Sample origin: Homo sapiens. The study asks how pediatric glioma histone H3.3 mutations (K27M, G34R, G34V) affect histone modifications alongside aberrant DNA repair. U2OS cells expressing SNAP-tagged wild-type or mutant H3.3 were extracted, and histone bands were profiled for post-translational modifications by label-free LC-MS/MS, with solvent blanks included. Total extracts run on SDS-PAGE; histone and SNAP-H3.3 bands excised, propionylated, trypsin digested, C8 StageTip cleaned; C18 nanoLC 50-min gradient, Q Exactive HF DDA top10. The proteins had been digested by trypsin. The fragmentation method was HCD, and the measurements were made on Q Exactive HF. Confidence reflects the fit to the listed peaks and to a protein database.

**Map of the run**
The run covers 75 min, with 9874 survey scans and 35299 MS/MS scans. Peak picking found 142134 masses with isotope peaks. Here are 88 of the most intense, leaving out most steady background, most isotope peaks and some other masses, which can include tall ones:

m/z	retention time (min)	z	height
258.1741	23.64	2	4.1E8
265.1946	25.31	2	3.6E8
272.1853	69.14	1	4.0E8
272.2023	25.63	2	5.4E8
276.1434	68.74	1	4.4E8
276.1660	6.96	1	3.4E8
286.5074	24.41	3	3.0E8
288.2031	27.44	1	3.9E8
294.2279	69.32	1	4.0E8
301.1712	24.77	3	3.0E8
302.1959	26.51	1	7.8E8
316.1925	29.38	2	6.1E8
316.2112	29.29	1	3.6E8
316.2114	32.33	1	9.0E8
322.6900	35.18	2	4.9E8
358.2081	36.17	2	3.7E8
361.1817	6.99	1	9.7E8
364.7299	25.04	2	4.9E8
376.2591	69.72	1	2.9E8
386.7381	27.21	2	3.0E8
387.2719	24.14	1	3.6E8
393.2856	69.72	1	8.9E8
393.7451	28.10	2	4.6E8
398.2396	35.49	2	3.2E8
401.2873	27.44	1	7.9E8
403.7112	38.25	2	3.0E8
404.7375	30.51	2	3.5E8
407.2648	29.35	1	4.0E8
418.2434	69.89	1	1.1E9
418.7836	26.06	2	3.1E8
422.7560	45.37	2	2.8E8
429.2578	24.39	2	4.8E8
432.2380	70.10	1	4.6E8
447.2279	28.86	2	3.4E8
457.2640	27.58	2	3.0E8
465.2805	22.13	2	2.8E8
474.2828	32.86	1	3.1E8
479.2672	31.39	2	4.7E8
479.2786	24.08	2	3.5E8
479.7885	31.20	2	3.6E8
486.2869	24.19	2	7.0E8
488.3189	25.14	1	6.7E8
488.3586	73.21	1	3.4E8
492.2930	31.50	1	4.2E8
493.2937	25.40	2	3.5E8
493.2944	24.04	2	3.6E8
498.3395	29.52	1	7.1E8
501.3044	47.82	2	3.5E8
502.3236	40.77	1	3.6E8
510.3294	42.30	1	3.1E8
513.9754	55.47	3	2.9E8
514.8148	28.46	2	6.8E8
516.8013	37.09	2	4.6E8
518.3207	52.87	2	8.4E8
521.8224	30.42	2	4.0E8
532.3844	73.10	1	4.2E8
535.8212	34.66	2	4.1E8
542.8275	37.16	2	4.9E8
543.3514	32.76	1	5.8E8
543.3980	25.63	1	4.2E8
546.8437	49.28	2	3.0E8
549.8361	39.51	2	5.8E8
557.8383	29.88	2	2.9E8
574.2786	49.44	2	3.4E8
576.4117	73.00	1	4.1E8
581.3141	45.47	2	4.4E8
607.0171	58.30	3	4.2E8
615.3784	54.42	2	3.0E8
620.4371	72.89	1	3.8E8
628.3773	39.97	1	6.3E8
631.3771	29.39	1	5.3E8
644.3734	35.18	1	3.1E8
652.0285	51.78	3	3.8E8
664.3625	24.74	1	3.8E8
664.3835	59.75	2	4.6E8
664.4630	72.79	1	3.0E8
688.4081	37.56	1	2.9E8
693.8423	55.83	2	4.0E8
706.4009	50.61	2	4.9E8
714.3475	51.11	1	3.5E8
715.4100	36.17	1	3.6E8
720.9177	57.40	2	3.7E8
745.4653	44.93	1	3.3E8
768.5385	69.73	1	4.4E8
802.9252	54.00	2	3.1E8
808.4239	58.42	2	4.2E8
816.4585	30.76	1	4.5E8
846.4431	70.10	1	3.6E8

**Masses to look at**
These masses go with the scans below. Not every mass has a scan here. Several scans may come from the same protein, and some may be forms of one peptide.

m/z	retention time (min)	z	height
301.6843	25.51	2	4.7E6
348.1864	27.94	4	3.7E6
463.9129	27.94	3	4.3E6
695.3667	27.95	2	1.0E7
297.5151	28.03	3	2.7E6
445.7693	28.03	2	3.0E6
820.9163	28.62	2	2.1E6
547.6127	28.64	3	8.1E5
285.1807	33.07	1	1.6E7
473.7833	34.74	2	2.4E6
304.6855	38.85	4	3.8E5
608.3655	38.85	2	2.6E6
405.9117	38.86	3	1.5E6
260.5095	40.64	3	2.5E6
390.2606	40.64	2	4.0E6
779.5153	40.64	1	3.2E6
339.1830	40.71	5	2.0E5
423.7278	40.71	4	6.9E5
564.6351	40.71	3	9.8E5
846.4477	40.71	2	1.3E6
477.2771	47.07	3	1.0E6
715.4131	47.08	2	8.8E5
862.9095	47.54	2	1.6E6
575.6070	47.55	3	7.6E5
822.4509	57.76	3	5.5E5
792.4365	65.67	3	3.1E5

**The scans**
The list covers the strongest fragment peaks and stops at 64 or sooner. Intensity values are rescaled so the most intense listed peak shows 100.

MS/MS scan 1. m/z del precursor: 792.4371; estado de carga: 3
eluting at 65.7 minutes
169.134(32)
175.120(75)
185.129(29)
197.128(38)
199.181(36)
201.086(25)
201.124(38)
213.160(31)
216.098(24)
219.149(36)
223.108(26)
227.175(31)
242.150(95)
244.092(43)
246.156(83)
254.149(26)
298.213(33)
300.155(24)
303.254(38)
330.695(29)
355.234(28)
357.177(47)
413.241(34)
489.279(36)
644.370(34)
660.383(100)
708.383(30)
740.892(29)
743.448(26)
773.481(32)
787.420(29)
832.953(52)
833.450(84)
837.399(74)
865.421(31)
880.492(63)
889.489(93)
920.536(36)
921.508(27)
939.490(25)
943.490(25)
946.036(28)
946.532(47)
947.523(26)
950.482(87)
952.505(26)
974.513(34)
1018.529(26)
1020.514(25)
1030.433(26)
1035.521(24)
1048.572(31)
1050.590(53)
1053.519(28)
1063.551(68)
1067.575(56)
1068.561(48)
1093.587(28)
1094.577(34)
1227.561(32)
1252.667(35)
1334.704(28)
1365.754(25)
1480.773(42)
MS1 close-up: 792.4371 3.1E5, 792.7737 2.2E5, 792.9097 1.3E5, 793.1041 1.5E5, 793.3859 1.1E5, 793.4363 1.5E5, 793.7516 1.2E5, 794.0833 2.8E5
Fragment assignments: y1 at 175.120; y2 at 246.156; y5 at 644.370; y6 at 743.448; y7 at 880.492; y9 at 1050.590; y11 at 1252.667; y12 at 1365.754; y13 at 1480.773; y13(2+) at 740.892; y14(2+) at 832.953; y15(2+) at 889.489; y16(2+) at 946.036; y18(2+) at 1067.575; b2 at 242.150; int(NEI) at 357.177; int(LK(prop)D) at 413.241; y14(2+) M+1 at 833.450; y16(2+) M+1 at 946.532
Call: LQNEILK(prop)DLSDGIHVVK(prop)DAR
Assignment confidence: probable, 90%
Alternative assignments: nothing close
Source protein: Cytoskeleton-associated protein 4 (CKAP4, Q07065)

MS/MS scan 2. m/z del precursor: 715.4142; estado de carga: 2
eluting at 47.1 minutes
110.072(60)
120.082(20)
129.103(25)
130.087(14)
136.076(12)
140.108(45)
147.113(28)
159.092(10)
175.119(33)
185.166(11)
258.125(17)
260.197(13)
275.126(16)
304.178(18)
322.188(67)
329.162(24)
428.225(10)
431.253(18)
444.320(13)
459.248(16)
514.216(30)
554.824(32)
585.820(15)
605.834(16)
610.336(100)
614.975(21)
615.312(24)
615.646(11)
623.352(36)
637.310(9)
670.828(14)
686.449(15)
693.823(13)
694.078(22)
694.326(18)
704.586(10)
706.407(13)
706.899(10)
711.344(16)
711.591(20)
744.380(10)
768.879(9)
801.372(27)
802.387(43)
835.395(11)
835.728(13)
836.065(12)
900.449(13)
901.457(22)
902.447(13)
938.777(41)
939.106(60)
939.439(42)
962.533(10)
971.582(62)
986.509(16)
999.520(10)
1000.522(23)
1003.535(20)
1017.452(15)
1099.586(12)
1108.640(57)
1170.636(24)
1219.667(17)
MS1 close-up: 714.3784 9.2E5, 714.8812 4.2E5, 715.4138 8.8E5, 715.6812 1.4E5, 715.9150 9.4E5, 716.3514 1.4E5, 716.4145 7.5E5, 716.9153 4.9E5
Fragment assignments: y1 at 147.113; y2 at 260.197; y3 at 444.320; y5 at 686.449; y8 at 971.582; y9 at 1108.640; y9(2+) at 554.824; y10(2+) at 623.352; b3 at 322.188; b4 at 459.248; b7 at 744.380; b9 at 986.509; b10 at 1170.636; b10(2+) at 585.820; y1-H2O at 129.103; y1-NH3 at 130.087; b3-H2O at 304.178; a4 at 431.253; precursor-H2O(2+) at 706.407; precursor-NH3(2+) at 706.899; Imm-H at 110.072
Call: ALHHGIDLEK(prop)IK
Assignment confidence: probable, 90%
Alternative assignments: nothing close
Source protein: Aspartate--tRNA ligase, cytoplasmic (DARS1, P14868)

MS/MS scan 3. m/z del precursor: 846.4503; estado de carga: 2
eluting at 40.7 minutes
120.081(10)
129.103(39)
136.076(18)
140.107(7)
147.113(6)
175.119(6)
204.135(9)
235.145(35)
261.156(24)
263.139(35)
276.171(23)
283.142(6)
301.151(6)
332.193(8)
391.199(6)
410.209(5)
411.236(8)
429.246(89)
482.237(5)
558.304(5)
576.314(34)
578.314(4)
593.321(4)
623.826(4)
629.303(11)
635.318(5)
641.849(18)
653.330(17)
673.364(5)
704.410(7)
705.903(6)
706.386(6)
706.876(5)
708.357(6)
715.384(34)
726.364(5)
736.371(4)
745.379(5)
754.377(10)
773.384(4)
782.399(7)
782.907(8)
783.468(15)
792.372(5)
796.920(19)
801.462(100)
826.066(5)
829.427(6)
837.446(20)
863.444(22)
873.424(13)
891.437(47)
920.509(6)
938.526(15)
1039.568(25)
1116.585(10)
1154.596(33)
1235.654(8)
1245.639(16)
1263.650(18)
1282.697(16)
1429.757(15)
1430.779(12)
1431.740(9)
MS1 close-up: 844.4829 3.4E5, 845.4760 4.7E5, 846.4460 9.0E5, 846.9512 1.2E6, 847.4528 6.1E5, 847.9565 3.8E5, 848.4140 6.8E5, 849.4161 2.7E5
Fragment assignments: y1 at 147.113; y2 at 204.135; y3 at 261.156; y4 at 332.193; y5 at 429.246; y6 at 576.314; y7 at 704.410; y8 at 801.462; y9 at 938.526; y10 at 1039.568; y11 at 1154.596; y12 at 1282.697; y12(2+) at 641.849; y13 at 1429.757; y13(2+) at 715.384; y14(2+) at 796.920; b2 at 263.139; b3 at 410.209; b5 at 653.330; b6 at 754.377; b7 at 891.437; b9 at 1116.585; b10 at 1263.650; b12 at 1431.740; y1-H2O at 129.103; y13-NH3(2+) at 706.876; b5-H2O at 635.318; b6-H2O at 736.371; b7-H2O at 873.424; b10-H2O at 1245.639; a2 at 235.145; a7 at 863.444; a10 at 1235.654; precursor-H2O(2+) at 837.446; int(FK) at 276.171; int(PAGG) at 283.142; int(FKD) at 391.199; int(KDTH) at 482.237; Imm-F at 120.081; Imm-Y at 136.076
Call: VYFKDTHPKFPAGGK
Assignment confidence: secure, 99%
Alternative assignments: nothing close
Source protein: NADH-cytochrome b5 reductase 3 (CYB5R3, P00387)

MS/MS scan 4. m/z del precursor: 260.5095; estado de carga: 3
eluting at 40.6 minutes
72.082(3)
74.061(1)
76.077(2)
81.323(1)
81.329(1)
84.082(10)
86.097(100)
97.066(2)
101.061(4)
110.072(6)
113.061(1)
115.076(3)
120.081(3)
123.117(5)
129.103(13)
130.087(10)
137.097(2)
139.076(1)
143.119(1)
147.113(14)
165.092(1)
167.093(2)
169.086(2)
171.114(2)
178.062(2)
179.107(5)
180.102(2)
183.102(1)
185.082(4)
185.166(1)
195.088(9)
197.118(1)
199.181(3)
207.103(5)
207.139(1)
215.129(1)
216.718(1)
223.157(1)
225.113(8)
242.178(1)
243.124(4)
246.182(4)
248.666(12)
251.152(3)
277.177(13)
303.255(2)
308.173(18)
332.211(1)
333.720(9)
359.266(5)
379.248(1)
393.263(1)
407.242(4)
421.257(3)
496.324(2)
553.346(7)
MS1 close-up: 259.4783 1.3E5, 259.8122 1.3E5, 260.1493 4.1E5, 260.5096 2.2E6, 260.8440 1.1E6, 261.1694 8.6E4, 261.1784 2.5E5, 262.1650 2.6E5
Fragment assignments: y1 at 147.113; y1(2+) at 74.061; y2 at 246.182; y3 at 359.266; y4 at 496.324; y4(2+) at 248.666; y5 at 553.346; y5(2+) at 277.177; y6(2+) at 333.720; b4 at 421.257; y1-H2O at 129.103; y1-NH3 at 130.087; a2 at 199.181; a4 at 393.263; int(LG-CO) at 143.119; int(GH-CO) at 167.093; int(LG) at 171.114; int(GH) at 195.088; int(HL-CO) at 223.157; int(HL) at 251.152; int(LGH) at 308.173; int(GHLV) at 407.242; Imm-V at 72.082; Imm-K-NH3 at 84.082; Imm-L/I at 86.097; Imm-H at 110.072
Call: LLGHLVK
Assignment confidence: secure, 99%
Alternative assignments: nothing close
Source protein: Aspartate--tRNA ligase, cytoplasmic (DARS1, P14868)

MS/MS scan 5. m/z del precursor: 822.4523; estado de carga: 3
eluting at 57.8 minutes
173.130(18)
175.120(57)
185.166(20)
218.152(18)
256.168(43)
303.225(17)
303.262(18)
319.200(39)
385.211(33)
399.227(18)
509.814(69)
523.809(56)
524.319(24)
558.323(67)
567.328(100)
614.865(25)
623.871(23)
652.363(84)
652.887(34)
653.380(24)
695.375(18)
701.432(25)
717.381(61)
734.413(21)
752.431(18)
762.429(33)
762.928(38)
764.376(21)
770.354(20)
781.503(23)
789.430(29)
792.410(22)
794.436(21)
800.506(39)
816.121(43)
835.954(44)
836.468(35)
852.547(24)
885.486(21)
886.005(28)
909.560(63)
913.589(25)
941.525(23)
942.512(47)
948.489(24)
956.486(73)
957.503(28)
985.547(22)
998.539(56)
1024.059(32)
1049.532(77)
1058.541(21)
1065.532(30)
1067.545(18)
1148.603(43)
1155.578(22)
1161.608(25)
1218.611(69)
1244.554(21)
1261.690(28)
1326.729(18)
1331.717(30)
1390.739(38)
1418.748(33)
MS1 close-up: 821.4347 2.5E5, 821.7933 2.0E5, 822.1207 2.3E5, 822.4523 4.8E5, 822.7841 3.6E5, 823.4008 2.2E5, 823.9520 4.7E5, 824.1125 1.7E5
Fragment assignments: y2 at 218.152; y3 at 319.200; y6 at 695.375; y7 at 794.436; y8 at 941.525; y9 at 998.539; y10 at 1161.608; y11 at 1218.611; y12 at 1331.717; y13 at 1418.748; b6 at 781.503; b7 at 852.547; b8 at 909.560; b9(2+) at 523.809; b10(2+) at 567.328; b11(2+) at 623.871; b14(2+) at 762.429; b15(2+) at 835.954; b16(2+) at 885.486; b17(2+) at 942.512; b18(2+) at 1024.059; b10-H2O(2+) at 558.323; b11-H2O(2+) at 614.865; precursor-H2O(3+) at 816.121; int(DK(prop)V) at 399.227; b14(2+) M+1 at 762.928
Call: LIRDK(prop)VAGHSLGYGFVNYVTAK isolated at M+1
Assignment confidence: probable, 90%
Alternative assignments: nothing close
Source protein: ELAV-like protein 1 (ELAVL1, Q15717)

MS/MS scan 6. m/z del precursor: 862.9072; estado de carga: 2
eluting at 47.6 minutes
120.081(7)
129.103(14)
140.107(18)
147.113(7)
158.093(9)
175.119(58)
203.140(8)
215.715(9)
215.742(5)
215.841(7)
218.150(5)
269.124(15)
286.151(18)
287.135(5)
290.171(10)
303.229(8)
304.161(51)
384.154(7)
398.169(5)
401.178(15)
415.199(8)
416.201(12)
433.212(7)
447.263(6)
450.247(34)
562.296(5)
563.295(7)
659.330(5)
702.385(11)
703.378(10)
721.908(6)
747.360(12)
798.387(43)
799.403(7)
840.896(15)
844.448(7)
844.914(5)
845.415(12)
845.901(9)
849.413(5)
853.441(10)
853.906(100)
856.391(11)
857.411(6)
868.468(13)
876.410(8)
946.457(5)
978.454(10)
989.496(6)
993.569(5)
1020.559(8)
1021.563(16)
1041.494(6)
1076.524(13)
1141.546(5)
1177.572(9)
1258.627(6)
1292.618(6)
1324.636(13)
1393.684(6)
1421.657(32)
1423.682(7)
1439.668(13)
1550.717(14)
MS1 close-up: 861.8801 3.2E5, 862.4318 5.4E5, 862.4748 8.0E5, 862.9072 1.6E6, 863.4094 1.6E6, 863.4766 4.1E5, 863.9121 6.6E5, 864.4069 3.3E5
Fragment assignments: y1 at 175.119; y2 at 304.161; y6 at 747.360; y7 at 876.410; y8 at 989.496; y9 at 1076.524; y10 at 1177.572; y11 at 1324.636; y12 at 1439.668; y13(2+) at 798.387; b2 at 286.151; b3 at 401.178; b7 at 849.413; b8 at 978.454; b11 at 1292.618; b12 at 1421.657; b13 at 1550.717; y1-NH3 at 158.093; y2-NH3 at 287.135; y3-H2O at 415.199; b2-NH3 at 269.124; b3-NH3 at 384.154; b7-H2O(2+) at 416.201; precursor-H2O(2+) at 853.906; Imm-F at 120.081
Call: ERDFTSLENTVEER
Assignment confidence: secure, 99%
Alternative assignments: nothing close
Source protein: Cytoskeleton-associated protein 4 (CKAP4, Q07065)

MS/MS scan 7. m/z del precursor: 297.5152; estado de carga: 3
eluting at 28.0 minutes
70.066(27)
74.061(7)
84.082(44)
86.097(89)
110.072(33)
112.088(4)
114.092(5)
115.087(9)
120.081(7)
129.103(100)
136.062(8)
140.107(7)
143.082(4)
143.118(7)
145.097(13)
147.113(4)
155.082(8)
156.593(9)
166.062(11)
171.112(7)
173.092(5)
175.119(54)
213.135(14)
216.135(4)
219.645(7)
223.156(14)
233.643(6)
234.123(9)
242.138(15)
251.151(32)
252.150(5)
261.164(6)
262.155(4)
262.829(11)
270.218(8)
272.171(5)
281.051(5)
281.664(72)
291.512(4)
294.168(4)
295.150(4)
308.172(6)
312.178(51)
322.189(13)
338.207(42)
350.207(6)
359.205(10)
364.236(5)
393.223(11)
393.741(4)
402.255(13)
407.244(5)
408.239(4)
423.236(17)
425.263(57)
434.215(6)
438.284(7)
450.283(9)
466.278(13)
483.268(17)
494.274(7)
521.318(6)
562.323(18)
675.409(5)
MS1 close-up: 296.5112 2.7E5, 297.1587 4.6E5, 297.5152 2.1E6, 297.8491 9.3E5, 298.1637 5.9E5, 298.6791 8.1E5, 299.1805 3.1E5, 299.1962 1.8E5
Fragment assignments: y1 at 175.119; y2 at 312.178; y2(2+) at 156.593; y3 at 425.263; y3(2+) at 213.135; y4 at 562.323; y4(2+) at 281.664; y5 at 675.409; y5(2+) at 338.207; y6(2+) at 402.255; b2 at 216.135; b4 at 466.278; b4(2+) at 233.643; y2-H2O at 294.168; y2-NH3 at 295.150; y3-NH3 at 408.239; y6-NH3(2+) at 393.741; a4 at 438.284; precursor-H2O(3+) at 291.512; int(LH-CO) at 223.156; int(LH) at 251.151; int(LHI) at 364.236; Imm-K-NH3 at 84.082; Imm-L/I at 86.097; Imm-H at 110.072; Imm-R-NH3 at 112.088
Call: SKLHIHR
Assignment confidence: secure, 99%
Alternative assignments: nothing close
Source protein: OCIA domain-containing protein 2 (OCIAD2, Q56VL3)

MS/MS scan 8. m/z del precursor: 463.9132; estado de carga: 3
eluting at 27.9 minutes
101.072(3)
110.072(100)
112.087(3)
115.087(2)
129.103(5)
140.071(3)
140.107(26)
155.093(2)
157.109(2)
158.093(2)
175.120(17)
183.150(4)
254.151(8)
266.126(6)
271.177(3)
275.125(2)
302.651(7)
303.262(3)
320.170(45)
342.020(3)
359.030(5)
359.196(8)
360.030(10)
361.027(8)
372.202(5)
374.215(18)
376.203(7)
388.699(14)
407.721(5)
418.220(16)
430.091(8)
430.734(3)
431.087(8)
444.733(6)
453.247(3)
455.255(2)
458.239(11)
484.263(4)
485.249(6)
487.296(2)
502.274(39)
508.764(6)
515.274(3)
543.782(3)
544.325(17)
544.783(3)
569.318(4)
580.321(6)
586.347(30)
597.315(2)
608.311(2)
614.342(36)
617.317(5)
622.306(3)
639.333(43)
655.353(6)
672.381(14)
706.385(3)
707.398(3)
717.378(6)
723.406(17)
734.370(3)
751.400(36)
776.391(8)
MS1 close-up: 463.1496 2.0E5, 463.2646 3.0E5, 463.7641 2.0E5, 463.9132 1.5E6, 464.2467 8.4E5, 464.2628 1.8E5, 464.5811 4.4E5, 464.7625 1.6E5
Fragment assignments: y1 at 175.120; y3 at 374.215; y4 at 502.274; y5 at 639.333; y5(2+) at 320.170; y6 at 776.391; y6(2+) at 388.699; y10(2+) at 543.782; y11(2+) at 617.317; b4 at 418.220; b5 at 515.274; b6 at 614.342; b7 at 751.400; b7(2+) at 376.203; b8(2+) at 444.733; b9(2+) at 508.764; b11(2+) at 608.311; y1-H2O at 157.109; y1-NH3 at 158.093; y4-H2O at 484.263; y4-NH3 at 485.249; y5-NH3 at 622.306; b6-NH3 at 597.315; b7-NH3 at 734.370; a6 at 586.347; a7 at 723.406; precursor-NH3(3+) at 458.239; int(GPV) at 254.151; int(HQ) at 266.126; int(HH) at 275.125; Imm-Q at 101.072; Imm-H at 110.072; Imm-R-NH3 at 112.087
Call: RFGGPVHHQAQR
Assignment confidence: secure, 99%
Alternative assignments: nothing close
Source protein: ELAV-like protein 1 (ELAVL1, Q15717)

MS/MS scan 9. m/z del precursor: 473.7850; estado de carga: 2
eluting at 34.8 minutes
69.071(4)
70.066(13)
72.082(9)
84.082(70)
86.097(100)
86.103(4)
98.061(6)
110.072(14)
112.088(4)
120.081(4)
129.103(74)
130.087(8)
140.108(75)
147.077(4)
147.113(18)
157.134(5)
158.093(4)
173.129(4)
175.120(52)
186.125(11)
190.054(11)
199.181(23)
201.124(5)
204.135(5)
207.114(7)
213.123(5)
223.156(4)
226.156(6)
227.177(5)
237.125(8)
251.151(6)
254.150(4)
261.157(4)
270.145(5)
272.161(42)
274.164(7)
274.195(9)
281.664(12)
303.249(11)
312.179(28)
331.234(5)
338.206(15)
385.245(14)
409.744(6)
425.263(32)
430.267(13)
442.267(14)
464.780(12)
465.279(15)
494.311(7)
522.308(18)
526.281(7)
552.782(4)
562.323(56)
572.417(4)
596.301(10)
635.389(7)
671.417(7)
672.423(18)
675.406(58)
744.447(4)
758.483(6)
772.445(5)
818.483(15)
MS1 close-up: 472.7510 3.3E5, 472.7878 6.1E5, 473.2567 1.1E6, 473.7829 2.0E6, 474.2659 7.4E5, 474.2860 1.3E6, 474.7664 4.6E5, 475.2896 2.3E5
Against scan 7, the neutral mass is about 56.03 Da heavier. Shared peaks include that scan's y1, y2, y3, y4, y4(2+), y5 and y5(2+). Moved by the same mass, divided by the ion's charge: scan 7's b2 to 272.161, b4 to 522.308, y6(2+) to 430.267.
Fragment assignments: y1 at 175.120; y2 at 312.179; y3 at 425.263; y4 at 562.323; y4(2+) at 281.664; y5 at 675.406; y5(2+) at 338.206; y6(2+) at 430.267; b2 at 272.161; b3 at 385.245; b4 at 522.308; b5 at 635.389; b6 at 772.445; y1-NH3 at 158.093; b2-H2O at 254.150; a4 at 494.311; precursor-H2O(2+) at 464.780; int(LH-CO) at 223.156; int(LH) at 251.151; Imm-L/I at 86.097; Imm-H at 110.072; Imm-R-NH3 at 112.088
Call: SK(prop)LHIHR
Assignment confidence: probable, 90%
Alternative assignments: nothing close
Source protein: OCIA domain-containing protein 2 (OCIAD2, Q56VL3)

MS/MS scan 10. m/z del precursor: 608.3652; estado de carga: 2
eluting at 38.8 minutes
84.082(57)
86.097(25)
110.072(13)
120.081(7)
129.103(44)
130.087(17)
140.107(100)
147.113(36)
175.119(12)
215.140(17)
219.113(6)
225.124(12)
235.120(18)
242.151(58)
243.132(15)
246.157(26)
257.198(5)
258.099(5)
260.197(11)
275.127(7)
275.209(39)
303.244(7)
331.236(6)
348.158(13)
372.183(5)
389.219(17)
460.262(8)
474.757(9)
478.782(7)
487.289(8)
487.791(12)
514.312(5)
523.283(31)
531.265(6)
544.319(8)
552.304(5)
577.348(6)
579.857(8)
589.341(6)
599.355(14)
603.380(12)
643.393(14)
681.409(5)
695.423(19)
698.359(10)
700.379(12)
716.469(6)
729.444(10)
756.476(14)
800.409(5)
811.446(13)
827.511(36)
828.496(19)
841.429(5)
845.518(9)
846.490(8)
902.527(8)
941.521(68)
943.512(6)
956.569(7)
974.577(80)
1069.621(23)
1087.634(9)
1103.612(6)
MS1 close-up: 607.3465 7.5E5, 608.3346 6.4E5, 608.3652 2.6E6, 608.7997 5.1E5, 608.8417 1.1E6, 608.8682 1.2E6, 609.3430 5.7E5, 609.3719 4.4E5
Fragment assignments: y1 at 147.113; y2 at 275.209; y4 at 487.289; y5 at 643.393; y6 at 756.476; y7 at 827.511; y8 at 974.577; y8(2+) at 487.791; y9(2+) at 579.857; b2 at 242.151; b3 at 389.219; b4 at 460.262; b6 at 729.444; b8 at 941.521; b9 at 1069.621; y1-H2O at 129.103; y1-NH3 at 130.087; y2-H2O at 257.198; y8-H2O at 956.569; b2-NH3 at 225.124; precursor-H2O(2+) at 599.355; int(FA) at 219.113; Imm-K-NH3 at 84.082; Imm-L/I at 86.097; Imm-F at 120.081
Call: GK(prop)FAIRPDKK
Assignment confidence: probable, 90%
Alternative assignments: nothing close
Source protein: NADH-cytochrome b5 reductase 3 (CYB5R3, P00387)

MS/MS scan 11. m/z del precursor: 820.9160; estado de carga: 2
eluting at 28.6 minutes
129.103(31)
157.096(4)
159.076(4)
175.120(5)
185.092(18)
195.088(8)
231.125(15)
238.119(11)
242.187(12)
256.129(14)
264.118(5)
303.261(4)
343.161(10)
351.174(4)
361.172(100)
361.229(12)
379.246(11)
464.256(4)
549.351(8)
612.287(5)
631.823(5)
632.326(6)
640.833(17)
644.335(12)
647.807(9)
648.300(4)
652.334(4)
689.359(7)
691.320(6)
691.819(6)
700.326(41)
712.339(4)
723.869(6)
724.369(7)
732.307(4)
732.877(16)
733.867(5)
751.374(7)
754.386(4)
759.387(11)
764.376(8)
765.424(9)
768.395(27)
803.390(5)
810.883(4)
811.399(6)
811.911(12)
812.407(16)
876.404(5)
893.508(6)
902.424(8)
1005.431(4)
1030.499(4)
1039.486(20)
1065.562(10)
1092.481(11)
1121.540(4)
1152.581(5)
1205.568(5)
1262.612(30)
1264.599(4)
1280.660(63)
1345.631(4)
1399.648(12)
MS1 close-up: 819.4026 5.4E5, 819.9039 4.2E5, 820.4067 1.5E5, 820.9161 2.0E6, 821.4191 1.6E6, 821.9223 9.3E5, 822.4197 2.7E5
Fragment assignments: y3 at 264.118; y4 at 361.172; y9 at 876.404; y11 at 1092.481; y12 at 1205.568; y14 at 1399.648; y14(2+) at 700.326; y15(2+) at 764.376; b2 at 242.187; b3 at 379.246; b5 at 549.351; b7 at 765.424; b10 at 1065.562; b12 at 1280.660; b12(2+) at 640.833; b13(2+) at 689.359; b14(2+) at 732.877; b15(2+) at 768.395; y2-H2O at 159.076; y4-H2O at 343.161; y14-H2O(2+) at 691.320; y14-NH3(2+) at 691.819; b12-H2O(2+) at 631.823; b12-NH3(2+) at 632.326; b14-H2O(2+) at 723.869; b14-NH3(2+) at 724.369; b15-H2O(2+) at 759.387; precursor-H2O(2+) at 811.911; precursor-NH3(2+) at 812.407; int(PS-CO) at 157.096; int(PS) at 185.092; int(HG) at 195.088; int(PSA-H2O) at 238.119; int(PSA) at 256.129
Call: IKHGLSEKGDSQPSAS
Assignment confidence: secure, 99%
Alternative assignments: nothing close
Source protein: OCIA domain-containing protein 2 (OCIAD2, Q56VL3)

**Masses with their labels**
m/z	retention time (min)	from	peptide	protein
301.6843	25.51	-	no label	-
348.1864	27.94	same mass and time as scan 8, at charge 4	RFGGPVHHQAQR	ELAVL1
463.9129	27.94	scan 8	RFGGPVHHQAQR	ELAVL1
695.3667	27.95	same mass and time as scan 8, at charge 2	RFGGPVHHQAQR	ELAVL1
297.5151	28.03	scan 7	SKLHIHR	OCIAD2
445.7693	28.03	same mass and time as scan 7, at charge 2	SKLHIHR	OCIAD2
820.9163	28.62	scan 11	IKHGLSEKGDSQPSAS	OCIAD2
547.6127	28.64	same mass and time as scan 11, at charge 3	IKHGLSEKGDSQPSAS	OCIAD2
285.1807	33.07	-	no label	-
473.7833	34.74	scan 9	SK(prop)LHIHR	OCIAD2
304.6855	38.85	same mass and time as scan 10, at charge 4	GK(prop)FAIRPDKK	CYB5R3
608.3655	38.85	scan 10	GK(prop)FAIRPDKK	CYB5R3
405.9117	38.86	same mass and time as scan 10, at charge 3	GK(prop)FAIRPDKK	CYB5R3
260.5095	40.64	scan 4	LLGHLVK	DARS1
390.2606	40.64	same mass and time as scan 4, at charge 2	LLGHLVK	DARS1
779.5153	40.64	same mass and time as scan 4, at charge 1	LLGHLVK	DARS1
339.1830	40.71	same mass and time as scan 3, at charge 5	VYFKDTHPKFPAGGK	CYB5R3
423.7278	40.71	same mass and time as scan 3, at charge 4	VYFKDTHPKFPAGGK	CYB5R3
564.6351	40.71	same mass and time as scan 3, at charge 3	VYFKDTHPKFPAGGK	CYB5R3
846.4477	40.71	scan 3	VYFKDTHPKFPAGGK	CYB5R3
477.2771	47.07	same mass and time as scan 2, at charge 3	ALHHGIDLEK(prop)IK	DARS1
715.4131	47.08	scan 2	ALHHGIDLEK(prop)IK	DARS1
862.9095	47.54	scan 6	ERDFTSLENTVEER	CKAP4
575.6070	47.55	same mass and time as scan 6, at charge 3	ERDFTSLENTVEER	CKAP4
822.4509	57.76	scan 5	LIRDK(prop)VAGHSLGYGFVNYVTAK isolated at M+1	ELAVL1
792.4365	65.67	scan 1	LQNEILK(prop)DLSDGIHVVK(prop)DAR	CKAP4

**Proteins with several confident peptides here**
- Scans 1 and 6: 2 peptides of Cytoskeleton-associated protein 4 (CKAP4, Q07065). These scans cover residues 207-240 of its 602 residues.
- Scans 2 and 4: 2 peptides of Aspartate--tRNA ligase, cytoplasmic (DARS1, P14868). These scans cover residues 375-381 and 442-453 of its 501 residues.
- Scans 3 and 10: 2 peptides of NADH-cytochrome b5 reductase 3 (CYB5R3, P00387). These scans cover residues 112-126 and 155-164 of its 301 residues.
- Scans 5 and 8: 2 peptides of ELAV-like protein 1 (ELAVL1, Q15717). These scans cover residues 51-72 and 206-217 of its 326 residues.
- Scans 7, 9 and 11: 2 peptides of OCIA domain-containing protein 2 (OCIAD2, Q56VL3). These scans cover residues 30-36 and 139-154 of its 154 residues.